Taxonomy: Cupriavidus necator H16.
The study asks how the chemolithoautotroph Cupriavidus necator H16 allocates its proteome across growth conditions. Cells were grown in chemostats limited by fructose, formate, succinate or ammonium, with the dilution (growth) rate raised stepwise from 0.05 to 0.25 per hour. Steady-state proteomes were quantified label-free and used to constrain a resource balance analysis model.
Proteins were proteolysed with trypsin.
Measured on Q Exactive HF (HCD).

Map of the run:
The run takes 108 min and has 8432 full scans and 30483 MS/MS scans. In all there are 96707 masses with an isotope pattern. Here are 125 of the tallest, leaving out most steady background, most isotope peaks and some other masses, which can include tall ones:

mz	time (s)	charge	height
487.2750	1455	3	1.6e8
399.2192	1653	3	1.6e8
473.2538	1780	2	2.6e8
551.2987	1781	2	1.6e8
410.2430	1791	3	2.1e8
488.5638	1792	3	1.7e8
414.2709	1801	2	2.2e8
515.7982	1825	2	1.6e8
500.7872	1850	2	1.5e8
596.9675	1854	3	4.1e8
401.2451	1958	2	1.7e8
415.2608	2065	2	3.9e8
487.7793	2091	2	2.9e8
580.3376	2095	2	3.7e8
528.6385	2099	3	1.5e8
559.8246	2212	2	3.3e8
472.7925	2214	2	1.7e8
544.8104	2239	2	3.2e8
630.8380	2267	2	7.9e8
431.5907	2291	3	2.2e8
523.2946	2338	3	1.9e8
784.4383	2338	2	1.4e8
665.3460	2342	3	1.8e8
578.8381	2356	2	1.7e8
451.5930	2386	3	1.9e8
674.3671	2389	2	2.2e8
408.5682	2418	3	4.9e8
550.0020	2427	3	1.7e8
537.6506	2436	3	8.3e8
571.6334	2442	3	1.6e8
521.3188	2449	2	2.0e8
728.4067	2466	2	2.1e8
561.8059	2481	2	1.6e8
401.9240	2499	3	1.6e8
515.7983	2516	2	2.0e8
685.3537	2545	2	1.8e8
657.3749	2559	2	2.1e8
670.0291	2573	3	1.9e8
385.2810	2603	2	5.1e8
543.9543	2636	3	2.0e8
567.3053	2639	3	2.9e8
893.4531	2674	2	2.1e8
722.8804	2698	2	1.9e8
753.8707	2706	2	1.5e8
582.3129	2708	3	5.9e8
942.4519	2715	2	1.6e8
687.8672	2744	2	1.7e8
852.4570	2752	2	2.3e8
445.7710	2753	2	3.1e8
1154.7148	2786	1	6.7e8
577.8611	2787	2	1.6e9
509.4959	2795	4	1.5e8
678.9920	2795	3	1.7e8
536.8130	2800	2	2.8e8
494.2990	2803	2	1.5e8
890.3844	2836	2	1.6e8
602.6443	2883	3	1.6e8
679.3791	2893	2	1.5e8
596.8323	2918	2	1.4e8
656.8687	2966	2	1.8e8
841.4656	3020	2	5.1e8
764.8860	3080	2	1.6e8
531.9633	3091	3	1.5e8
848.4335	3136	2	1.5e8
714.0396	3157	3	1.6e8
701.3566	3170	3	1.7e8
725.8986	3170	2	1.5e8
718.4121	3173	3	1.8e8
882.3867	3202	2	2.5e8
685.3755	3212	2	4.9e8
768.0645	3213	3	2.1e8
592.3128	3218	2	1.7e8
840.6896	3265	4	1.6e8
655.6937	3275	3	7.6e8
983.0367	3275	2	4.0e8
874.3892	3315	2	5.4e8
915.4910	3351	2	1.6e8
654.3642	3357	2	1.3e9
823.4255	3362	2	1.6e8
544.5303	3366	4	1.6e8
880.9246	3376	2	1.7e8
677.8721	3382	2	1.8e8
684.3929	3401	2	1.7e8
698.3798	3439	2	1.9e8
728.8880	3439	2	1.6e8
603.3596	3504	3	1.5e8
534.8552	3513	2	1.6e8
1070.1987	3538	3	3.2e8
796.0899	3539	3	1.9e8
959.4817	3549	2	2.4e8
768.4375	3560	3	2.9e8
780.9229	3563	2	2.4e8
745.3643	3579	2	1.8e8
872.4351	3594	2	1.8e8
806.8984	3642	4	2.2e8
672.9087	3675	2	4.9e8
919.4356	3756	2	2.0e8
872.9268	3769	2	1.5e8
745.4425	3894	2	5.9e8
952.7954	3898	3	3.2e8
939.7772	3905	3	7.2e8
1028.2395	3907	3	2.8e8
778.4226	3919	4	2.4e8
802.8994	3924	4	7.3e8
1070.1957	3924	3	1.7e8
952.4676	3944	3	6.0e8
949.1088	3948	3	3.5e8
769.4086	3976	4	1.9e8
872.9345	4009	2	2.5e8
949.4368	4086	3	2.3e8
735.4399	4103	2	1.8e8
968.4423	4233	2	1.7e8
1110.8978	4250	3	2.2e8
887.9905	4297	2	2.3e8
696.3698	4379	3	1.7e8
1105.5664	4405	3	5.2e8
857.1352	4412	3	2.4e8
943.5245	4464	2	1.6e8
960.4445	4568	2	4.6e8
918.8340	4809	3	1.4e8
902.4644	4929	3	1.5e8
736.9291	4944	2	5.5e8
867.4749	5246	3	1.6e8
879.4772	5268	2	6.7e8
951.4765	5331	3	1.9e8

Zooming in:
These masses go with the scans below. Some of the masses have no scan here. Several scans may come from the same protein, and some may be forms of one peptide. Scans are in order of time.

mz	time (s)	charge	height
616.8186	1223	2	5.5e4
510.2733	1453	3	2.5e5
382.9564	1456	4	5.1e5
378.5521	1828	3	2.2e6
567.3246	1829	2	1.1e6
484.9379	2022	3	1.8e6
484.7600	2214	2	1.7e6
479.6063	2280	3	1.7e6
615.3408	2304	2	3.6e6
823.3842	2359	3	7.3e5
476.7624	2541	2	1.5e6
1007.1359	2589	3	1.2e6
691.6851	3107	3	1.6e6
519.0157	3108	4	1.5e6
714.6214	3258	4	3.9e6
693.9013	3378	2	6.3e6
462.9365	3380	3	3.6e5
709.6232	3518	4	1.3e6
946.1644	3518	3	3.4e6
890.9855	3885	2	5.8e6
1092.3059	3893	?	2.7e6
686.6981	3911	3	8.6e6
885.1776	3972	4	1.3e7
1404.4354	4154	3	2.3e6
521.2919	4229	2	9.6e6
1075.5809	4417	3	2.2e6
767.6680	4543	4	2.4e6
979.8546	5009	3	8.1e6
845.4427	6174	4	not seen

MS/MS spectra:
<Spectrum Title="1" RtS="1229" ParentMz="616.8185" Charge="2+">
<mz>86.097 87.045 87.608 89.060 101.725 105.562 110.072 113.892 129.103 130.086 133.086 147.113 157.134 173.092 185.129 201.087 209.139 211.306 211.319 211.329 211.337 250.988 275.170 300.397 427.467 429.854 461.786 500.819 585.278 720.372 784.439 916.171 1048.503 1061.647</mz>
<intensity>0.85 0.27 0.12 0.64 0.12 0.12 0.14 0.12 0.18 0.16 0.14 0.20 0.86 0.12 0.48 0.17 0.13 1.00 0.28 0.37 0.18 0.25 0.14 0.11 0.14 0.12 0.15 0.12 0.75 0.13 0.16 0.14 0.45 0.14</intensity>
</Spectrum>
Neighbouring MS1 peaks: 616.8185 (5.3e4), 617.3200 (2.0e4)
Peaks accounted for:
86.097 immonium L/I
129.103 y1-18
130.086 y1-17
147.113 y1
157.134 a2
185.129 b2
275.170 y3
720.372 y7
1048.503 y10
Shortlist:
  AIAEQM(+15.99)AVQGAK: fairly high, 90%
Protein: Dehydrogenase with different specificities (H16_B1240, Q0K1U4)

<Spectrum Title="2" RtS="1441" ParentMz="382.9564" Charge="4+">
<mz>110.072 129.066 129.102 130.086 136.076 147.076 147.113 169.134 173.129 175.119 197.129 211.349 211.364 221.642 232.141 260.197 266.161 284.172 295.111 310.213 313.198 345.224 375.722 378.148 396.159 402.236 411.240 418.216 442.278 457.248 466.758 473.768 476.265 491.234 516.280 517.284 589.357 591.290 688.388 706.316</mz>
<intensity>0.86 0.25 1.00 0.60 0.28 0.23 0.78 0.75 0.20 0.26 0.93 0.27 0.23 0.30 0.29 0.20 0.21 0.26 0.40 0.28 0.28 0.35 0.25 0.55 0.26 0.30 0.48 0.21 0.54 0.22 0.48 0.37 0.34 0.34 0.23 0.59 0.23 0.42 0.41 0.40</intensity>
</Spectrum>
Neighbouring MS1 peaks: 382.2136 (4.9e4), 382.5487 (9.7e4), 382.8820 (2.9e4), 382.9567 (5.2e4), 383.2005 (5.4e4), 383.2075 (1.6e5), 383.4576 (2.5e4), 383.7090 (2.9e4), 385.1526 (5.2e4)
Peaks accounted for:
110.072 immonium H
129.102 y1-18
130.086 y1-17
147.113 y1
266.161 y2-18
284.172 y2
295.111 b2
313.198 internal GVR
375.722 y7(2+)
378.148 b3-18
396.159 b3
411.240 y8(2+)
466.758 y9-17(2+)
491.234 b4-18
516.280 b5-64
Shortlist:
  M(+15.99)FTIAQAGVRPGHK: fairly high, 90%
Protein: Ubiquinone/menaquinone biosynthesis C-methyltransferase UbiE (ubiE, Q0KEH6)

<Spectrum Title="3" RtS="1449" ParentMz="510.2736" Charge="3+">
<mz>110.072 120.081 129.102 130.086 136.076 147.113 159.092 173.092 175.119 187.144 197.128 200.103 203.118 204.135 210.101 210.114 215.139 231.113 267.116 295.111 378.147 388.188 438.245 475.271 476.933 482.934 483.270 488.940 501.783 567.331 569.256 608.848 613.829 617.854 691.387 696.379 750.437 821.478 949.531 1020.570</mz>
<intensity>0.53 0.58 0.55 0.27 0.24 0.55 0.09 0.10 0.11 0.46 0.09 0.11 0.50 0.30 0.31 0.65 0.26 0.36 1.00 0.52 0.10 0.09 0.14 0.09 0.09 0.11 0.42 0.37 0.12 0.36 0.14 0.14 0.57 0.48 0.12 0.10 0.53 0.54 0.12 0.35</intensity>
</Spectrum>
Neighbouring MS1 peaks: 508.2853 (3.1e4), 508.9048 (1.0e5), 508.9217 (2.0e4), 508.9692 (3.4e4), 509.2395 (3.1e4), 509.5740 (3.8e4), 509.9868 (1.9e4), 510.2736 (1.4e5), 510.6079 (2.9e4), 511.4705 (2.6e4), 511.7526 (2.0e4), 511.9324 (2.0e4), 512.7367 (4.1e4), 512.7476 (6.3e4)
Peaks accounted for:
110.072 immonium H
120.081 immonium F
129.102 y1-18
130.086 y1-17
147.113 y1
187.144 internal TI-28
197.128 internal TI-18
200.103 internal AQ
215.139 internal TI
231.113 b2-64
267.116 a2
295.111 b2
378.147 b3-18
438.245 y4
475.271 y9(2+)
488.940 p-64(3+)
567.331 y11(2+)
608.848 y12-18(2+)
617.854 y12(2+)
691.387 y13(2+)
750.437 y7
821.478 y8
949.531 y9
1020.570 y10
Shortlist:
  M(+15.99)FTIAQAGVRPGHK: high, 99%
Protein: Ubiquinone/menaquinone biosynthesis C-methyltransferase UbiE (ubiE, Q0KEH6)

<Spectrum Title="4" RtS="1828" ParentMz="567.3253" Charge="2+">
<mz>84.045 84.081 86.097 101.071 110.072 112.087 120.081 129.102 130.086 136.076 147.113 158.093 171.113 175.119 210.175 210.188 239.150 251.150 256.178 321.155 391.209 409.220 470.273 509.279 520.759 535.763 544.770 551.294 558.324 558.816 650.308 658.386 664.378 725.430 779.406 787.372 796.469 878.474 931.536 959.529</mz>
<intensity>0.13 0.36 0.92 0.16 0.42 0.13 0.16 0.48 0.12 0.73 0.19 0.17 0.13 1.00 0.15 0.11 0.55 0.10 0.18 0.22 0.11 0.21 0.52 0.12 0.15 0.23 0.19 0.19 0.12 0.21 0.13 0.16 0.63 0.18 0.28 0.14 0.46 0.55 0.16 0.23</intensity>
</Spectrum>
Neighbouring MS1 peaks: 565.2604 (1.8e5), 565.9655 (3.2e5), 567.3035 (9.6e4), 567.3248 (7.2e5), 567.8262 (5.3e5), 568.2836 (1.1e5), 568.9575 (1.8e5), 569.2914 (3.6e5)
Peaks accounted for:
86.097 immonium L/I
112.087 immonium R-17
136.076 immonium Y
158.093 y1-17
175.119 y1
239.150 b2-17
256.178 b2
321.155 y2-17
391.209 y3-18
409.220 y3
470.273 b4
509.279 y9-17(2+)
551.294 y5
558.324 p-18(2+)
558.816 p-17(2+)
664.378 y6
725.430 b7
779.406 y7
796.469 b8
878.474 y8
931.536 a9
959.529 b9
Shortlist:
  VRVDLAAAYR: high, 99%
Protein: Class II aldolase/adducin family protein (H16_A2764, Q0K828)

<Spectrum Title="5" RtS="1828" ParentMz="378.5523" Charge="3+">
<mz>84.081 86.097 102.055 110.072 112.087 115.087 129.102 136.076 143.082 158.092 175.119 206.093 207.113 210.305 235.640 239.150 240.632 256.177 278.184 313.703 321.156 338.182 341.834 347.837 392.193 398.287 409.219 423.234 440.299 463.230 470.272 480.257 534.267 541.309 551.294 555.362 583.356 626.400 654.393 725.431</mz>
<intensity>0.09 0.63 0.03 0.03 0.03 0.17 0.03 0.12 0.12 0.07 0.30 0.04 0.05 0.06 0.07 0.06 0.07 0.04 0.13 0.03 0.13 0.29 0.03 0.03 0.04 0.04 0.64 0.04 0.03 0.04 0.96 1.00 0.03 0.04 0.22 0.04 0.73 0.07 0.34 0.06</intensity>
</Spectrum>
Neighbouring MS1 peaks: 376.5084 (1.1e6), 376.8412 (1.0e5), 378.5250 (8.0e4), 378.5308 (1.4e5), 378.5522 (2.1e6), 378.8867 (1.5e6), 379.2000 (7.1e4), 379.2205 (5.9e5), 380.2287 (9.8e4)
The same neutral mass as scan 4, at another charge and at about the same time. Shared peaks include that scan's b2, b4, b7, y1, y3 and y5.
Peaks accounted for:
86.097 immonium L/I
112.087 immonium R-17
115.087 internal AA-28
136.076 immonium Y
143.082 internal AA
158.092 y1-17
175.119 y1
235.640 b4(2+)
239.150 b2-17
240.632 y4(2+)
256.177 b2
321.156 y2-17
338.182 y2
392.193 y3-17
409.219 y3
463.230 y4-17
470.272 b4
480.257 y4
534.267 y5-17
551.294 y5
555.362 a5
583.356 b5
626.400 a6
654.393 b6
725.431 b7
Shortlist:
  VRVDLAAAYR: high, 99%
Protein: Class II aldolase/adducin family protein (H16_A2764, Q0K828)

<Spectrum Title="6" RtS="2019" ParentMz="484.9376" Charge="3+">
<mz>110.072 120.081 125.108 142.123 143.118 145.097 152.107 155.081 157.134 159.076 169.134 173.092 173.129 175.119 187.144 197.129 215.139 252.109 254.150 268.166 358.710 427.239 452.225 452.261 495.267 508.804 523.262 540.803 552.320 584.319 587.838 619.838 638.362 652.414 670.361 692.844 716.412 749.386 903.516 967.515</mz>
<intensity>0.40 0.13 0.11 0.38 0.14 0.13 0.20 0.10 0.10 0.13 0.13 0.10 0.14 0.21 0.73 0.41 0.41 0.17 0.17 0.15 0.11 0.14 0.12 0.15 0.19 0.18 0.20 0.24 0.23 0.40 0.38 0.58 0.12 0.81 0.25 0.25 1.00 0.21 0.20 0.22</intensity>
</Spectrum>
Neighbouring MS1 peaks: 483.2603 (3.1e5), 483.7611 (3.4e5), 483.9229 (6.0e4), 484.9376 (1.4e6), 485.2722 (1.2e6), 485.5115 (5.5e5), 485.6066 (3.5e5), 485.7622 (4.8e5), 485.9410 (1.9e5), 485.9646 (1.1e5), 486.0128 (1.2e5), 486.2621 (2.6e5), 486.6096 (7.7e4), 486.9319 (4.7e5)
Peaks accounted for:
110.072 immonium H
145.097 internal TA-28
155.081 internal TA-18
159.076 internal AS
173.092 internal TA
175.119 y1
187.144 a2
197.129 b2-18
215.139 b2
252.109 internal GGH
268.166 b3-18
358.710 y6(2+)
427.239 y7(2+)
508.804 y10-64(2+)
540.803 y10(2+)
552.320 y11-64(2+)
584.319 y11(2+)
587.838 y12-64(2+)
619.838 y12(2+)
638.362 y13-64(2+)
652.414 y6-64
670.361 y13(2+)
716.412 y6
903.516 y9-64
967.515 y9
Shortlist:
  LTASLGGHPAM(+15.99)LLR: high, 99%
Protein: Class II aldolase/adducin family protein (H16_A2764, Q0K828)

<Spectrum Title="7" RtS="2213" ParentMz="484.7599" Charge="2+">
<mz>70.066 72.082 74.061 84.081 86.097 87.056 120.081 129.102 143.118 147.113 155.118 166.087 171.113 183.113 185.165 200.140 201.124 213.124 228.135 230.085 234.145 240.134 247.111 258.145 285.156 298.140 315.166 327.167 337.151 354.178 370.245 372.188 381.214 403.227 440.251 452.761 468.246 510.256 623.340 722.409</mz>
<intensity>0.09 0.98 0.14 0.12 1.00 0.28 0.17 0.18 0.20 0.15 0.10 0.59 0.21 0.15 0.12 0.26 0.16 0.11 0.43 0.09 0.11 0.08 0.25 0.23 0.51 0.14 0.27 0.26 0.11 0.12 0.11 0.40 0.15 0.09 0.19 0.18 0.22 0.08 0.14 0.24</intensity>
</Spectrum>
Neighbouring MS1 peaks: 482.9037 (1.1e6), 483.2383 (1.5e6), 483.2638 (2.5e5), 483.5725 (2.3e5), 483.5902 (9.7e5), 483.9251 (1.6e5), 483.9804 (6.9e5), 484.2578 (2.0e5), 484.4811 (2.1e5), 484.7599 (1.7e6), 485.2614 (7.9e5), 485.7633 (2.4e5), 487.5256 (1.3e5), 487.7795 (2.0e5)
Peaks accounted for:
72.082 immonium V
84.081 immonium K-17
86.097 immonium L/I
120.081 immonium F
129.102 y1-18
147.113 y1
183.113 b2-64
234.145 y2
247.111 b2
381.214 y3
452.761 p-64(2+)
510.256 y4
623.340 y5
722.409 y6
Shortlist:
  VM(+15.99)VLEFSK: high, 99%
Protein: Ubiquinone/menaquinone biosynthesis C-methyltransferase UbiE (ubiE, Q0KEH6)

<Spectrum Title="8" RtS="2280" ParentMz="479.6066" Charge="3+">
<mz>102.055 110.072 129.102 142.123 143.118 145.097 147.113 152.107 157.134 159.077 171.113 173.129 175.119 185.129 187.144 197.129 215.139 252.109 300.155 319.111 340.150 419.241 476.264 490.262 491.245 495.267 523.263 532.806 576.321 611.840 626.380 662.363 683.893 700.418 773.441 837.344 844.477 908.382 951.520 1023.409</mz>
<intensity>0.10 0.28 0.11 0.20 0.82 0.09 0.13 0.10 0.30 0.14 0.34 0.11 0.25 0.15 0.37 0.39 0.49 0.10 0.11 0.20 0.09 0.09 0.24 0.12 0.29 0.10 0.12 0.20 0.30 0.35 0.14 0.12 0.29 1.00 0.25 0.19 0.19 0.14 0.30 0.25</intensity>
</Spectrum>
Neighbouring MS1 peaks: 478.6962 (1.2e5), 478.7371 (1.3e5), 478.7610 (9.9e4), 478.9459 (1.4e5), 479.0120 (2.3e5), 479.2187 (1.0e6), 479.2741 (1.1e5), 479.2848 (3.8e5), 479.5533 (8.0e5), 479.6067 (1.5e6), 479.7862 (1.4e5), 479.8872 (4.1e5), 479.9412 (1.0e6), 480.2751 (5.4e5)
Relative to scan 6, this peptide measures about 15.99 Da lighter. The peaks in common include that scan's b2 and y1. Shifted by that mass, divided by the ion's charge: scan 6's y6 to 700.418, y7(2+) to 419.241, y9 to 951.520, y10(2+) to 532.806, y11(2+) to 576.321.
Peaks accounted for:
110.072 immonium H
143.118 internal LG-28
159.077 internal AS
171.113 internal LG
175.119 y1
187.144 a2
197.129 b2-18
215.139 b2
252.109 internal GGH
419.241 y7(2+)
476.264 y9(2+)
532.806 y10(2+)
576.321 y11(2+)
611.840 y12(2+)
662.363 y13(2+)
700.418 y6
951.520 y9
Shortlist:
  LTASLGGHPAMLLR: high, 99%
Protein: Class II aldolase/adducin family protein (H16_A2764, Q0K828)

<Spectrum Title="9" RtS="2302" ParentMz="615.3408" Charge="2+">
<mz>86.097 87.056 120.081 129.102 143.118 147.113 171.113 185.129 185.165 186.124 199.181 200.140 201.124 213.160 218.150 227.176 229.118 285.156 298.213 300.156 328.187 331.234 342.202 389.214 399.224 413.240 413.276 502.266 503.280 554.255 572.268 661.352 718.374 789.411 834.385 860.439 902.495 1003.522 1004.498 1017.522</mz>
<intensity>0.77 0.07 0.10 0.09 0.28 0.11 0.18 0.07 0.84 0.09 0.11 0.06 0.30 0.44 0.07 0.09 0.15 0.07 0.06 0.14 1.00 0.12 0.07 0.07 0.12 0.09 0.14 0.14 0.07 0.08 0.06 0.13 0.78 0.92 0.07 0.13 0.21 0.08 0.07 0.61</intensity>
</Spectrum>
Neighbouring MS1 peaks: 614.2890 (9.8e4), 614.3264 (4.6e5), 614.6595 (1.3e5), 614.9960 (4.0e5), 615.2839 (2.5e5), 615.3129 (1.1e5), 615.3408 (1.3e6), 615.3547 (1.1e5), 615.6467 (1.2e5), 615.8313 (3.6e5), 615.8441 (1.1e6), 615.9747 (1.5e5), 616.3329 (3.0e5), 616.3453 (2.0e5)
Peaks accounted for:
86.097 immonium L/I
129.102 y1-18
147.113 y1
185.129 internal IA
185.165 a2
200.140 y2-18
201.124 y2-17
213.160 b2
218.150 y2
229.118 internal LD
300.156 internal DIA
328.187 b3
331.234 y3
342.202 internal LDI
413.240 internal LDIA
503.280 y5
661.352 y7
718.374 y8
789.411 y9
902.495 y10
1017.522 y11
Shortlist:
  VLDIAGGTGDLAK: medium, 65%
  VLDLAGGTGDLAK: very low, 35%
These differ only by I and L, which have the same mass.
Protein: Ubiquinone/menaquinone biosynthesis C-methyltransferase UbiE (ubiE, Q0KEH6)

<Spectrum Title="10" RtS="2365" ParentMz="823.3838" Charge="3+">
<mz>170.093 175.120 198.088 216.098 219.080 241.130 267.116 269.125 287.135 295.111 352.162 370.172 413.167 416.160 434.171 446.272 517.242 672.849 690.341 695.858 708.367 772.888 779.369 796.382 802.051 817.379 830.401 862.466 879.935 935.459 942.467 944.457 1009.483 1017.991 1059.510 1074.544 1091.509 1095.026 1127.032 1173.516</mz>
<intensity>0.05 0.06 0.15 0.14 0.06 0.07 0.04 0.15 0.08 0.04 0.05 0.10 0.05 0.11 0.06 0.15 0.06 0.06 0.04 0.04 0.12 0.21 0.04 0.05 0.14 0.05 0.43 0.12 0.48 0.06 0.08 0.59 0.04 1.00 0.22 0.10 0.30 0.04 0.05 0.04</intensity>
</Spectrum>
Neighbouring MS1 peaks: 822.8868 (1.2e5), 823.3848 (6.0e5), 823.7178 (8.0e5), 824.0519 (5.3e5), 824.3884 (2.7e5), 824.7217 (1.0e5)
Peaks accounted for:
175.120 y1
198.088 b3-18
216.098 b3
219.080 internal AM(+15.99)
267.116 internal M(+15.99)F-28
269.125 b4-18
287.135 b4
295.111 internal M(+15.99)F
370.172 b5-64
416.160 b5-18
434.171 b5
446.272 y4
517.242 b6-64
672.849 y12(2+)
708.367 y13(2+)
772.888 y14(2+)
802.051 p-64(3+)
817.379 p-18(3+)
830.401 y15(2+)
862.466 y8
879.935 y16(2+)
935.459 y17-18(2+)
944.457 y17(2+)
1009.483 y18-17(2+)
1017.991 y18(2+)
1059.510 y19-64(2+)
1074.544 y10
1091.509 y19(2+)
1095.026 y20-64(2+)
1127.032 y20(2+)
Shortlist:
  GGTAM(+15.99)FEVDEANRPDTSLDTLGR: high, 99%
Protein: Acetyl-CoA acetyltransferase (H16_A1713, Q0K0C1)

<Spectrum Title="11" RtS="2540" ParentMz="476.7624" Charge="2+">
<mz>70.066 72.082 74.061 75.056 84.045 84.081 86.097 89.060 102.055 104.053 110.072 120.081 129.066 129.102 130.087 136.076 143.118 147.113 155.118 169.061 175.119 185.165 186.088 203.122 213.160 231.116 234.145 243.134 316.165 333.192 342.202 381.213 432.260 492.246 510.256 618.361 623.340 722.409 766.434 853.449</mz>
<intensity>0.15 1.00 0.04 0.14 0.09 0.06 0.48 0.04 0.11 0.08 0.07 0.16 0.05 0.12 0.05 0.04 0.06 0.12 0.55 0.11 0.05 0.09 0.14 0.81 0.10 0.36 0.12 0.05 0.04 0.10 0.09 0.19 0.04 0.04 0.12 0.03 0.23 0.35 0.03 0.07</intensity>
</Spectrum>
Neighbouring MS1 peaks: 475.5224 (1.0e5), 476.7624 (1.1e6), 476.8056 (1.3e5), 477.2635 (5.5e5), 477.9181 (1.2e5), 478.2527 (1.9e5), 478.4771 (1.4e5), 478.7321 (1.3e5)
Compared with scan 7, the neutral mass is about 16.00 Da lighter. Recurring here: that scan's y1, y2, y3, y4, y5 and y6. Shifted by that mass: scan 7's b2 to 231.116.
Peaks accounted for:
72.082 immonium V
84.045 immonium E-18
84.081 immonium K-17
86.097 immonium L/I
102.055 immonium E
104.053 immonium M
120.081 immonium F
129.102 y1-18
130.087 y1-17
147.113 y1
185.165 internal VL-28
203.122 a2
213.160 internal VL
231.116 b2
234.145 y2
243.134 internal LE
342.202 internal VLE
381.213 y3
492.246 y4-18
510.256 y4
623.340 y5
722.409 y6
853.449 y7
Shortlist:
  VMVLEFSK: high, 99%
Protein: Ubiquinone/menaquinone biosynthesis C-methyltransferase UbiE (ubiE, Q0KEH6)

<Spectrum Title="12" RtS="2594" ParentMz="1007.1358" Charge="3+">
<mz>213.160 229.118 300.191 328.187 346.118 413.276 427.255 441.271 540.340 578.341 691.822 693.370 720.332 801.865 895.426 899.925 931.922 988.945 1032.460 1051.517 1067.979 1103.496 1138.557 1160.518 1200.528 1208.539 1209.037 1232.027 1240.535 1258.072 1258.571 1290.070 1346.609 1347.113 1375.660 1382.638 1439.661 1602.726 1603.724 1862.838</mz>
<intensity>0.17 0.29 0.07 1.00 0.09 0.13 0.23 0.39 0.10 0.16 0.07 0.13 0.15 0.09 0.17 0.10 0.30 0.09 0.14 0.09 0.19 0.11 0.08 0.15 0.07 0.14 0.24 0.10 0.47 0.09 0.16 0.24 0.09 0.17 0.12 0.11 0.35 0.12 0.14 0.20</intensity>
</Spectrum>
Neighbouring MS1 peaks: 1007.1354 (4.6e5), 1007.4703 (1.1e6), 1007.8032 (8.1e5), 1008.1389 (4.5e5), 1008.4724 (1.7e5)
Peaks accounted for:
213.160 internal VL
229.118 b2
300.191 a3
328.187 b3
346.118 internal C(+57.02)NA
413.276 a4
427.255 internal DVLV
441.271 b4
540.340 b5
578.341 y4
691.822 y12(2+)
693.370 y5
720.332 y13(2+)
801.865 y14(2+)
895.426 y7
899.925 y16-64(2+)
931.922 y16(2+)
988.945 y17(2+)
1032.460 y18(2+)
1051.517 y9
1067.979 y19(2+)
1103.496 y20(2+)
1138.557 y10
1160.518 y21(2+)
1208.539 y22-64(2+)
1209.037 y22-64(2+) isotope
1232.027 y22-17(2+)
1240.535 y22(2+)
1258.072 y23-64(2+)
1258.571 y23-64(2+) isotope
1290.070 y23(2+)
1346.609 y24(2+)
1347.113 y24(2+) isotope
1375.660 y13-64
1382.638 y12
1439.661 y13
1602.726 y14
1603.724 y14 isotope
1862.838 y16
Shortlist:
  IDVLVC(+57.02)NAASNPYYGPM(+15.99)SGVSDDQFRK: high, 99%
Protein: Dehydrogenase with different specificities (H16_B1240, Q0K1U4)

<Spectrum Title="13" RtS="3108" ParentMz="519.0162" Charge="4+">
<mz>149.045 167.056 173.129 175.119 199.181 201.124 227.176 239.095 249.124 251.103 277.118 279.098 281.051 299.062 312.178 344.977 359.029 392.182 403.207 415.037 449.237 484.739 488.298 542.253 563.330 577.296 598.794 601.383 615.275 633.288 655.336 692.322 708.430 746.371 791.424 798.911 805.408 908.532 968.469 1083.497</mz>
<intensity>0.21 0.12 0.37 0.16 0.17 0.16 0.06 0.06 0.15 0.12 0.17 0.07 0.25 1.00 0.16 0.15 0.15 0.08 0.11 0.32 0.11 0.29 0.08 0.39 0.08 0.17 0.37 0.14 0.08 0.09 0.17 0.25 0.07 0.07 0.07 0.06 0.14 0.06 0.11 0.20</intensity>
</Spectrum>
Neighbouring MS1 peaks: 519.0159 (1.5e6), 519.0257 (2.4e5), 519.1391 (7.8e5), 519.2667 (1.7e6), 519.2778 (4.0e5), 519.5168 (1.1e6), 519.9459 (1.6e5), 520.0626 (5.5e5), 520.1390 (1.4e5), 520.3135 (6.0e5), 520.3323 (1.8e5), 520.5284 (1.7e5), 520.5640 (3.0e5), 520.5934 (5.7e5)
Peaks accounted for:
173.129 a2
175.119 y1
199.181 internal II-28
201.124 b2
227.176 internal II
249.124 internal FE-28
251.103 internal DY-28
277.118 internal FE
279.098 internal DY
312.178 y2
392.182 internal IDY
403.207 y6(2+)
449.237 y3
484.739 y7(2+)
542.253 y8(2+)
577.296 y4
598.794 y9(2+)
633.288 b6-18
655.336 y10(2+)
692.322 y5
746.371 b7-18
798.911 y13(2+)
805.408 y6
968.469 y7
1083.497 y8
Shortlist:
  TVFESSIIIDYLDQHHR: high, 99%
Protein: Glutathione S-transferase (H16_B2514, Q0JY78)

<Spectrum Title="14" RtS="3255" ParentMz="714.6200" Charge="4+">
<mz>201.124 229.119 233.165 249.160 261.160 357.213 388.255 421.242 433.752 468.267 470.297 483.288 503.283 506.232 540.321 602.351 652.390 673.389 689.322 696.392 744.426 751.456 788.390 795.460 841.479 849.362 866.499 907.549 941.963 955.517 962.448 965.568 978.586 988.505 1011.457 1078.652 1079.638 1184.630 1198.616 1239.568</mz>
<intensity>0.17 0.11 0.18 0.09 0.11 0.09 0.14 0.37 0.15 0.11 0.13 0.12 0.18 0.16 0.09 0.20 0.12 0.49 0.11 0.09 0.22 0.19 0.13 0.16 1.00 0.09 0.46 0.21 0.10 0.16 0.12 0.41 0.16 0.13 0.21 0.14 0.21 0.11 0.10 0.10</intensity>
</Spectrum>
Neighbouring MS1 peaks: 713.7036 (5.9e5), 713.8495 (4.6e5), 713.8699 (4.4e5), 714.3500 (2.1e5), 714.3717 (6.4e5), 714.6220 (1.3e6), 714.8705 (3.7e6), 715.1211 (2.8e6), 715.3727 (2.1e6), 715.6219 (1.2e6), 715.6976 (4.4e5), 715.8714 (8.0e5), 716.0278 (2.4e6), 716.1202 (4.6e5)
Peaks accounted for:
468.267 y4
506.232 b9(2+)
540.321 y11(2+)
652.390 y6
751.456 y7
907.549 y9
978.586 y10
1011.457 b9
1079.638 y11
1239.568 b11
Shortlist:
  LM(+15.99)EHAGLENVEYFNLTAGVVALHVGR: fairly high, 90%
Protein: Ubiquinone/menaquinone biosynthesis C-methyltransferase UbiE (ubiE, Q0KEH6)

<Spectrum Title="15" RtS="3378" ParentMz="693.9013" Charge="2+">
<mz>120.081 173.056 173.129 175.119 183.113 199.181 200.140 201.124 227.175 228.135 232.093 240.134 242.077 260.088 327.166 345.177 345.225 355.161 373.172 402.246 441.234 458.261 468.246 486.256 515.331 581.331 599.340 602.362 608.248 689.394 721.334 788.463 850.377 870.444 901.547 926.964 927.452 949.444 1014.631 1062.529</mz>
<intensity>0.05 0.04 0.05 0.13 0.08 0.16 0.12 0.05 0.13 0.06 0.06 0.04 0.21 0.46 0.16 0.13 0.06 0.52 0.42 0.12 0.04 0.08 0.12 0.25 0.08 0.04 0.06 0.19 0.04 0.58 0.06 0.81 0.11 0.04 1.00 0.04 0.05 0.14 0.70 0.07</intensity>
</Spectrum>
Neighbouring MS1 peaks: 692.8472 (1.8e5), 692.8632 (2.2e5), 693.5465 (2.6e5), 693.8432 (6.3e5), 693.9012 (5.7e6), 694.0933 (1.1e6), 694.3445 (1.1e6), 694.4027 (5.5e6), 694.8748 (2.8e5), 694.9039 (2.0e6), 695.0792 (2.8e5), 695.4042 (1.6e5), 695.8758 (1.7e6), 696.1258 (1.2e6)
Peaks accounted for:
173.056 b2
173.129 internal SI-28
175.119 y1
183.113 internal SI-18
199.181 internal II-28
201.124 internal SI
227.175 internal II
228.135 internal IGG
232.093 a3
242.077 b3-18
260.088 b3
345.177 a4
345.225 y3
355.161 b4-18
373.172 b4
402.246 y4
458.261 a5
468.246 b5-18
486.256 b5
515.331 y5
581.331 b6-18
599.340 b6
602.362 y6
689.394 y7
788.463 y8
901.547 y9
1014.631 y10
Shortlist:
  DGSIIIVSSIGGLR: high, 99%
Protein: Dehydrogenase with different specificities (H16_B1240, Q0K1U4)

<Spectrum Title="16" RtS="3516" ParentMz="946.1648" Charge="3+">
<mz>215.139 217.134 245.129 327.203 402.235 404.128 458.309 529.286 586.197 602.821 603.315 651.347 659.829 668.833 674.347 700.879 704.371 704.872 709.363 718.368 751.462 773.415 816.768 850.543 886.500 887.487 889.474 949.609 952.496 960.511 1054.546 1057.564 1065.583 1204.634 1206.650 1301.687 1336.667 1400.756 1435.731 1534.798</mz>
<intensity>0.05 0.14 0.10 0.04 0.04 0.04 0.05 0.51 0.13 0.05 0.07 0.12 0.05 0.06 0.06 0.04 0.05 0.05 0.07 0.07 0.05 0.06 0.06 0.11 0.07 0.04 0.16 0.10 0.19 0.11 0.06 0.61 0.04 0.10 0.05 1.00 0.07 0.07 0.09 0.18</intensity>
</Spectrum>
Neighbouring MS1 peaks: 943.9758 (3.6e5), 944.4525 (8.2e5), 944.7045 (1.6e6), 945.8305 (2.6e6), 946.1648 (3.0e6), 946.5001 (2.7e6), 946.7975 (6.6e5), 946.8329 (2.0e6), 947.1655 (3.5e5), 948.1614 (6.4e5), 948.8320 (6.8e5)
Peaks accounted for: no assignments
Shortlist: none found

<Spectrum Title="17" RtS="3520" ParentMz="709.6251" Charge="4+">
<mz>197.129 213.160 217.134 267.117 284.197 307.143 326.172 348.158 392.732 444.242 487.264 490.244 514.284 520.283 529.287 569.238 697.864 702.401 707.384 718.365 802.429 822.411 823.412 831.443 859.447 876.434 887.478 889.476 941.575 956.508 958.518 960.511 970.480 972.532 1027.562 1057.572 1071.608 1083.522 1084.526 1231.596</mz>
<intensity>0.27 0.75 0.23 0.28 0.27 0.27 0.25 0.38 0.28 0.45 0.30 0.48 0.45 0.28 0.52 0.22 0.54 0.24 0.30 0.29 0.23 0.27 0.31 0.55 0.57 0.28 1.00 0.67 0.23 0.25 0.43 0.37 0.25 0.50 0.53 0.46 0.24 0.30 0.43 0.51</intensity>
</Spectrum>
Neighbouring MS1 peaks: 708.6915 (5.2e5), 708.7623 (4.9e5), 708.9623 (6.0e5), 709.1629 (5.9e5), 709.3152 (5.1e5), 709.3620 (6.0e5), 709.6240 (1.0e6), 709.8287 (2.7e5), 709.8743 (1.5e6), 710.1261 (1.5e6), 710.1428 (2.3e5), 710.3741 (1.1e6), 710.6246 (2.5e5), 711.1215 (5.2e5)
Peaks accounted for:
213.160 b2
444.242 y7(2+)
520.283 y9-18(2+)
529.287 y9(2+)
887.478 y7
958.518 y8
1057.572 y9
Shortlist:
  VLDNNVISNHWLIQMVAPQMIDRK at M+1: low, 50%
Protein: Dehydrogenase with different specificities (H16_B1240, Q0K1U4), if the peptide is right

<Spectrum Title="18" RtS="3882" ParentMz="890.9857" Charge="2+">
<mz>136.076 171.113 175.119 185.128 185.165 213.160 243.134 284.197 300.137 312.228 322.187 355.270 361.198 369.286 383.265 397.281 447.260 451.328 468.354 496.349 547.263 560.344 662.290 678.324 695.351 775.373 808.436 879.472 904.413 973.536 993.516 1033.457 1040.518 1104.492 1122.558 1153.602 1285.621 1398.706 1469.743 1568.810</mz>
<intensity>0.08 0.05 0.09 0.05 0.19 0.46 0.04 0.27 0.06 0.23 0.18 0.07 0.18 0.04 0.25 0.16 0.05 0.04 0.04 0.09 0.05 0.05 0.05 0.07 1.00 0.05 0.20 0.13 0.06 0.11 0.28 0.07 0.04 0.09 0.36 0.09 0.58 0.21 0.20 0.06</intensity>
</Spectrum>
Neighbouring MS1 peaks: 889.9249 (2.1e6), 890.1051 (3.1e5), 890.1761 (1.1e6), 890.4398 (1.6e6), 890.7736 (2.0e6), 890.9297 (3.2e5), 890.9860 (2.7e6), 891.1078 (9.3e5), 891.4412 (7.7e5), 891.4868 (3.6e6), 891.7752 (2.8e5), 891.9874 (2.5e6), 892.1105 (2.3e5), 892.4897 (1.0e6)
Peaks accounted for:
136.076 immonium Y
171.113 internal VA
175.119 y1
185.128 internal AL
185.165 a2
213.160 b2
284.197 internal LVA
312.228 b3
322.187 y2
355.270 a4
383.265 b4
397.281 internal LVAL
447.260 internal VALY
468.354 a5
496.349 b5
678.324 y5-17
695.351 y5
808.436 y6
879.472 y7
973.536 b9
993.516 y8
1122.558 y9
1285.621 y10
1398.706 y11
1469.743 y12
1568.810 y13
Shortlist:
  VLVALYENAIPFEFR: high, 99%
Protein: Glutathione S-transferase (H16_B2514, Q0JY78)

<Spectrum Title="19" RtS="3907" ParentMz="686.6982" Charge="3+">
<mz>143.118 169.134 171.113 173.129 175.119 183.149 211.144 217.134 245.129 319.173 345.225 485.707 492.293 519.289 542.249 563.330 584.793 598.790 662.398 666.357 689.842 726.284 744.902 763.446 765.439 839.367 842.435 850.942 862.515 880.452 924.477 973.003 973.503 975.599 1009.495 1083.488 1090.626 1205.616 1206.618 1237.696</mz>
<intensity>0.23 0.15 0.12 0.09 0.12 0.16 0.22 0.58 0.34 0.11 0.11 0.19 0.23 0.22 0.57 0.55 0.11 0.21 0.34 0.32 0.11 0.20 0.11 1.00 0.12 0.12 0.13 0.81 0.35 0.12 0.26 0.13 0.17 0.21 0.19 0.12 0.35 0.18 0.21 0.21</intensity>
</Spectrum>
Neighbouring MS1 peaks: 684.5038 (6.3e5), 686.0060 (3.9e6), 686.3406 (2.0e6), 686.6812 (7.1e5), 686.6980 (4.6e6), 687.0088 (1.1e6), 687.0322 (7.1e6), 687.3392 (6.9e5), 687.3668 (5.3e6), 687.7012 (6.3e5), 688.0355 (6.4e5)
Peaks accounted for:
143.118 internal VA-28
171.113 internal VA
175.119 y1
183.149 a2
211.144 b2
217.134 internal PF-28
245.129 internal PF
345.225 y3
492.293 y4
542.249 b9(2+)
563.330 y5
598.790 b10(2+)
662.398 y6
689.842 b12-18(2+)
726.284 internal PDNHFD
744.902 y13(2+)
763.446 y7
842.435 y15-17(2+)
850.942 y15(2+)
862.515 y8
924.477 y16(2+)
973.003 y17(2+)
973.503 y17(2+) isotope
975.599 y9
1083.488 b9
1090.626 y10
1237.696 y11
Shortlist:
  IPFPDNHFDLVTVAFGLR: high, 99%
Protein: Ubiquinone/menaquinone biosynthesis C-methyltransferase UbiE (ubiE, Q0KEH6)

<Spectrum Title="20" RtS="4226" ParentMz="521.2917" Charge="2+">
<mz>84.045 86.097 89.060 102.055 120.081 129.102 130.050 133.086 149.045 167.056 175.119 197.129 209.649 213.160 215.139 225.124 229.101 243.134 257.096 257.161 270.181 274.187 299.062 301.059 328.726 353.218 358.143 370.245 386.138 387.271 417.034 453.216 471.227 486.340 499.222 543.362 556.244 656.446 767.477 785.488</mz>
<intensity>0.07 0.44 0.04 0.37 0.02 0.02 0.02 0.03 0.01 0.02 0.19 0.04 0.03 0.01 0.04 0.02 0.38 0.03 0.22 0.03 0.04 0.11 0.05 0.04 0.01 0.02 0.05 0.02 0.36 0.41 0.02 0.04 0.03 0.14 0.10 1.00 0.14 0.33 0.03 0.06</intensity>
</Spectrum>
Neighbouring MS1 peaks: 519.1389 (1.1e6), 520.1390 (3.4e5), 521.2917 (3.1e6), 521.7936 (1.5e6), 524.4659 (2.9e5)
Peaks accounted for:
84.045 immonium E-18
86.097 immonium L/I
102.055 immonium E
175.119 y1
213.160 internal VL
215.139 internal LE-28
225.124 internal LE-18
229.101 a2
243.134 internal LE
257.096 b2
257.161 y2-17
270.181 internal LGV
274.187 y2
328.726 y6(2+)
358.143 a3
370.245 y3-17
386.138 b3
387.271 y3
471.227 a4
486.340 y4
499.222 b4
543.362 y5
556.244 b5
656.446 y6
767.477 y7-18
785.488 y7
Shortlist:
  C(+39.99)LELGVLVR: medium, 75%
Protein: Aspartate aminotransferase family protein (aptA, Q0KEZ8), if the peptide is right

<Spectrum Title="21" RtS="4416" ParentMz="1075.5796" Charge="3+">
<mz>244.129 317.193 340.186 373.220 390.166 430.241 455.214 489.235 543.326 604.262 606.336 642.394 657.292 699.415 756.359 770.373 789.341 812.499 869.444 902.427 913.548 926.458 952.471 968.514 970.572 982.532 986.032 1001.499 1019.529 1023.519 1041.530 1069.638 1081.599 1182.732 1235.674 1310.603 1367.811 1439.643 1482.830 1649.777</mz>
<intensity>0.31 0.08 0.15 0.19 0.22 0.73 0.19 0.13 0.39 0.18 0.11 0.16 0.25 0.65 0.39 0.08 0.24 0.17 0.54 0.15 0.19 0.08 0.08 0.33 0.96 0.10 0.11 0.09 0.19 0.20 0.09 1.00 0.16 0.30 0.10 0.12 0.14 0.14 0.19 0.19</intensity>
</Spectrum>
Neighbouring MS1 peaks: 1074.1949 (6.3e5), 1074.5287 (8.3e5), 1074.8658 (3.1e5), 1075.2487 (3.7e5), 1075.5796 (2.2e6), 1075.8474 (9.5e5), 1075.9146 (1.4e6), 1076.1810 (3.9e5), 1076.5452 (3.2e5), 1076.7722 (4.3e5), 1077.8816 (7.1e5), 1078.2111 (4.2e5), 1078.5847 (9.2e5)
Peaks accounted for:
340.186 internal PIE
373.220 y3
390.166 internal PYE
430.241 y4
455.214 internal PIED
489.235 internal PYEV
543.326 y5
604.262 internal PYEVD
642.394 y6
657.292 internal PIEDMA
699.415 y7
812.499 y8
869.444 b8
913.548 y9
968.514 b9
970.572 y10
986.032 y19(2+)
1069.638 y11
1081.599 b10
1182.732 y12
1235.674 b12-18
1367.811 y14
1482.830 y15
Shortlist:
  LVPIEDMAVITAPYEVDGQIVGTLGVIGPTR at M+1: high, 99%
Protein: Heat-inducible transcription repressor HrcA (hrcA, Q0KCJ7)

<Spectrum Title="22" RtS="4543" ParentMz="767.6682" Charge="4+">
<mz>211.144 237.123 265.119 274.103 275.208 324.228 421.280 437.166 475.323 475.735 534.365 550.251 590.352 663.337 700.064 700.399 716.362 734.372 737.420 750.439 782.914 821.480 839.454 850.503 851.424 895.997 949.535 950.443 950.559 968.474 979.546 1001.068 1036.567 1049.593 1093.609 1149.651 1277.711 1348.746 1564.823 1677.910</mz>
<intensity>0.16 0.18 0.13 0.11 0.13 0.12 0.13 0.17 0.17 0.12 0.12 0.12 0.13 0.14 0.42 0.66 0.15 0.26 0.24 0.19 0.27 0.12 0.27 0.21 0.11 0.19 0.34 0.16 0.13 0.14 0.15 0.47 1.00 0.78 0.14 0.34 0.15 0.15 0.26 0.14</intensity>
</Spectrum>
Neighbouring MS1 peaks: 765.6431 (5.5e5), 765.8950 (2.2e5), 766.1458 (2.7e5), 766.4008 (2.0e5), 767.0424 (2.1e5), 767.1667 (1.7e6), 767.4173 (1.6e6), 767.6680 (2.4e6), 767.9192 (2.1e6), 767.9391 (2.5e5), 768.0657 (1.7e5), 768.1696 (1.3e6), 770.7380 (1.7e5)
Peaks accounted for:
211.144 internal PL
237.123 a2
265.119 b2
274.103 internal TGD
275.208 y2
324.228 internal PLI
421.280 internal PPLI
437.166 b4
475.323 y4
534.365 internal PPLII
550.251 b5
590.352 y5
663.337 b6
700.064 y19(3+)
700.399 y19(3+) isotope
716.362 b7-18
734.372 b7
737.420 y6
782.914 y14(2+)
839.454 y15(2+)
850.503 y7
895.997 y16(2+)
968.474 b9
979.546 y8
1001.068 y18(2+)
1036.567 y9
1049.593 y19(2+)
1149.651 y10
1277.711 y11
1348.746 y12
1564.823 y14
1677.910 y15
Shortlist:
  YTGDILAFSPPLIISEAQIGELFDTVKK at M+2: high, 99%
Protein: Aspartate aminotransferase family protein (aptA, Q0KEZ8)

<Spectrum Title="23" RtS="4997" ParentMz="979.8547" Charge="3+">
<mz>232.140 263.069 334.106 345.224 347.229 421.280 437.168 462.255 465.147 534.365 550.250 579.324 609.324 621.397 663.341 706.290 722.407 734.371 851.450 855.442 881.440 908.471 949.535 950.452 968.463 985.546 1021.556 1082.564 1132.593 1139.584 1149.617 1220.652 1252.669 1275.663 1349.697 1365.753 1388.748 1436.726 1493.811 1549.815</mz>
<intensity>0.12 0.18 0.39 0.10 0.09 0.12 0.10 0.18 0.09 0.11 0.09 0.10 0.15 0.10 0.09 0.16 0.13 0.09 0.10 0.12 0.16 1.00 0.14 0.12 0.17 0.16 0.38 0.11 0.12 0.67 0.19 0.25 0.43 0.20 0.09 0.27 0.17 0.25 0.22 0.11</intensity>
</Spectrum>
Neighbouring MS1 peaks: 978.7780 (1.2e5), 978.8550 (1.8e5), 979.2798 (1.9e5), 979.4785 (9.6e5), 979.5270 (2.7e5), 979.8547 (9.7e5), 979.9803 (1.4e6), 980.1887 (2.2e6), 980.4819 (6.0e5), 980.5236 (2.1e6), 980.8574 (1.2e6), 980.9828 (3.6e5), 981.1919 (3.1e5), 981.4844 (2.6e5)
Peaks accounted for:
347.229 y3
421.280 internal PPLI
437.168 b4
462.255 y4
534.365 internal PPLII
550.250 b5
609.324 y5
621.397 internal PPLIIS
663.341 b6
722.407 y6
734.371 b7
851.450 y7
881.440 b8
908.471 y8
968.463 b9
985.546 y18(2+)
1021.556 y9
1132.593 y10-17
1149.617 y10
1220.652 y11
1275.663 b12
1349.697 y12
1388.748 b13
1436.726 y13
1549.815 y14
Shortlist:
  YTGDILAFSPPLIISEAQIGELFDTVK: high, 99%
Protein: Aspartate aminotransferase family protein (aptA, Q0KEZ8)

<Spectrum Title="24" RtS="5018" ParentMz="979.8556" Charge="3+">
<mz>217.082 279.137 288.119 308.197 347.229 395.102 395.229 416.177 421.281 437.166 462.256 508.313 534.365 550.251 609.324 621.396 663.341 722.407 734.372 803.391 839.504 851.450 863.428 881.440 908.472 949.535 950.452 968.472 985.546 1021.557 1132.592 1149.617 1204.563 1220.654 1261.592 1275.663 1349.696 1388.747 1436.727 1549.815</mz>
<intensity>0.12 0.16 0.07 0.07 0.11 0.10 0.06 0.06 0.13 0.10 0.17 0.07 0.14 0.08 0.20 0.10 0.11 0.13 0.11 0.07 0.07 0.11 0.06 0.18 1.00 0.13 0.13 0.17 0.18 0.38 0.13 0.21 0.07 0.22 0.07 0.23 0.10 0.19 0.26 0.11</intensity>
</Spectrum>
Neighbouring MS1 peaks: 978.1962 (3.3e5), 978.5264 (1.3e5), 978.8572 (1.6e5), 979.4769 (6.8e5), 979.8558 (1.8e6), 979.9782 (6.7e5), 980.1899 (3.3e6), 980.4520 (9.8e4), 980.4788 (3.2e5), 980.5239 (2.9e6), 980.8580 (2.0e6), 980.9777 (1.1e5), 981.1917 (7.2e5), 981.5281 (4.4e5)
The same precursor as scan 23 and at about the same time. Recurring here: that scan's y8, y9, y10, y11, y12, y13, y14 and y18(2+).
Peaks accounted for:
217.082 internal SE
288.119 internal SEA
308.197 internal PPL
347.229 y3
395.229 internal SPPL
416.177 internal SEAQ
421.281 internal PPLI
437.166 b4
462.256 y4
534.365 internal PPLII
550.251 b5
609.324 y5
621.396 internal PPLIIS
663.341 b6
722.407 y6
734.372 b7
851.450 y7
863.428 b8-18
881.440 b8
908.472 y8
968.472 b9
985.546 y18(2+)
1021.557 y9
1132.592 y10-17
1149.617 y10
1220.654 y11
1275.663 b12
1349.696 y12
1388.747 b13
1436.727 y13
1549.815 y14
Shortlist:
  YTGDILAFSPPLIISEAQIGELFDTVK: high, 99%
Protein: Aspartate aminotransferase family protein (aptA, Q0KEZ8)

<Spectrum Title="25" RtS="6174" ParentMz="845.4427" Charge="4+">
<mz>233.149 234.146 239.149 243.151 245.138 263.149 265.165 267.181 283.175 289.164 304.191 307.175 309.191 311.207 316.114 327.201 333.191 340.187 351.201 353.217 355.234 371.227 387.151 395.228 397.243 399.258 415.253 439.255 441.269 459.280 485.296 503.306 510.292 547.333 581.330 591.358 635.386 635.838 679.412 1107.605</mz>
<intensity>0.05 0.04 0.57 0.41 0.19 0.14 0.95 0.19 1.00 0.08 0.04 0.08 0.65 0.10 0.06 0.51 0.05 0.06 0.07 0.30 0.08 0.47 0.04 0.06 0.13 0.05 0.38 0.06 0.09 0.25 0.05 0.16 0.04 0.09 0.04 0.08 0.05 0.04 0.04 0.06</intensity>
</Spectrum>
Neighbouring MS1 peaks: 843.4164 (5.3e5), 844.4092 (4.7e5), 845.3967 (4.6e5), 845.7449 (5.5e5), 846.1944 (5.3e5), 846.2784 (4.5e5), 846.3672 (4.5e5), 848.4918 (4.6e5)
Peaks accounted for:
233.149 y2
371.227 y4-18
1107.605 b12
Shortlist:
  IGEPVEIAGAAVYLASAASTFMTGQALVVDGGVTI: low, 60%
Protein: Dehydrogenase with different specificities (H16_B1240, Q0K1U4), if the peptide is right

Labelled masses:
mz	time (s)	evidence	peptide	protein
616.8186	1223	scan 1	AIAEQM(+15.99)AVQGAK	Dehydrogenase with different specificities (Q0K1U4)
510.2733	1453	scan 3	M(+15.99)FTIAQAGVRPGHK	ubiE
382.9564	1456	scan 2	M(+15.99)FTIAQAGVRPGHK	ubiE
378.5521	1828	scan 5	VRVDLAAAYR	Class II aldolase/adducin family protein (Q0K828)
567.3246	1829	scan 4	VRVDLAAAYR	Class II aldolase/adducin family protein (Q0K828)
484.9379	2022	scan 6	LTASLGGHPAM(+15.99)LLR	Class II aldolase/adducin family protein (Q0K828)
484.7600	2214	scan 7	VM(+15.99)VLEFSK	ubiE
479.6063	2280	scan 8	LTASLGGHPAMLLR	Class II aldolase/adducin family protein (Q0K828)
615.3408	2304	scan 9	VLDIAGGTGDLAK (I or L uncertain)	ubiE
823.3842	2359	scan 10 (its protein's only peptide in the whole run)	GGTAM(+15.99)FEVDEANRPDTSLDTLGR	Acetyl-CoA acetyltransferase (Q0K0C1) (rests on one peptide)
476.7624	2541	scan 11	VMVLEFSK	ubiE
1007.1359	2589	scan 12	IDVLVC(+57.02)NAASNPYYGPM(+15.99)SGVSDDQFRK	Dehydrogenase with different specificities (Q0K1U4)
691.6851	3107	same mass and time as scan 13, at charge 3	TVFESSIIIDYLDQHHR	Glutathione S-transferase (Q0JY78)
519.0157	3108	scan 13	TVFESSIIIDYLDQHHR	Glutathione S-transferase (Q0JY78)
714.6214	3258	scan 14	LM(+15.99)EHAGLENVEYFNLTAGVVALHVGR	ubiE
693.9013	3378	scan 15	DGSIIIVSSIGGLR	Dehydrogenase with different specificities (Q0K1U4)
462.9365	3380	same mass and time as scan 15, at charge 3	DGSIIIVSSIGGLR	Dehydrogenase with different specificities (Q0K1U4)
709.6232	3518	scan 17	VLDNNVISNHWLIQMVAPQMIDRK at M+1 (uncertain)	Dehydrogenase with different specificities (Q0K1U4), if the peptide is right
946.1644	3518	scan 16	unknown	-
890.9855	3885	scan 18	VLVALYENAIPFEFR	Glutathione S-transferase (Q0JY78)
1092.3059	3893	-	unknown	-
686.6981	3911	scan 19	IPFPDNHFDLVTVAFGLR	ubiE
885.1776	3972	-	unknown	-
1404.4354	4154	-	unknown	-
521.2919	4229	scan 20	C(+39.99)LELGVLVR (uncertain)	aptA, if the peptide is right
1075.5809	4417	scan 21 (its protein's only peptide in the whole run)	LVPIEDMAVITAPYEVDGQIVGTLGVIGPTR at M+1	hrcA (rests on one peptide)
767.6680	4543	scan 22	YTGDILAFSPPLIISEAQIGELFDTVKK at M+2	aptA
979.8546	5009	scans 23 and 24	YTGDILAFSPPLIISEAQIGELFDTVK	aptA
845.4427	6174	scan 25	IGEPVEIAGAAVYLASAASTFMTGQALVVDGGVTI (uncertain)	Dehydrogenase with different specificities (Q0K1U4), if the peptide is right

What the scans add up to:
- Scans 1, 12 and 15: 3 peptides of Dehydrogenase with different specificities (H16_B1240, Q0K1U4). These scans cover residues 23-34, 88-114 and 139-152 of its 254 residues. Scans 17 and 25 may belong here too.
- Scans 2, 3, 7, 9, 11, 14 and 19: 5 peptides of Ubiquinone/menaquinone biosynthesis C-methyltransferase UbiE (ubiE, Q0KEH6). These scans cover residues 48-74, 120-137, 159-166 and 216-241 of its 243 residues.
- Scans 4, 5, 6 and 8: 2 peptides of Class II aldolase/adducin family protein (H16_A2764, Q0K828). These scans cover residues 25-34 and 165-178 of its 258 residues.
- Scans 13 and 18: 2 peptides of Glutathione S-transferase (H16_B2514, Q0JY78). These scans cover residues 15-29 and 60-76 of its 217 residues.
- Scans 22, 23 and 24: 2 peptides of Aspartate aminotransferase family protein (aptA, Q0KEZ8). These scans cover residues 410-437 of its 443 residues. Scan 20 may belong here too.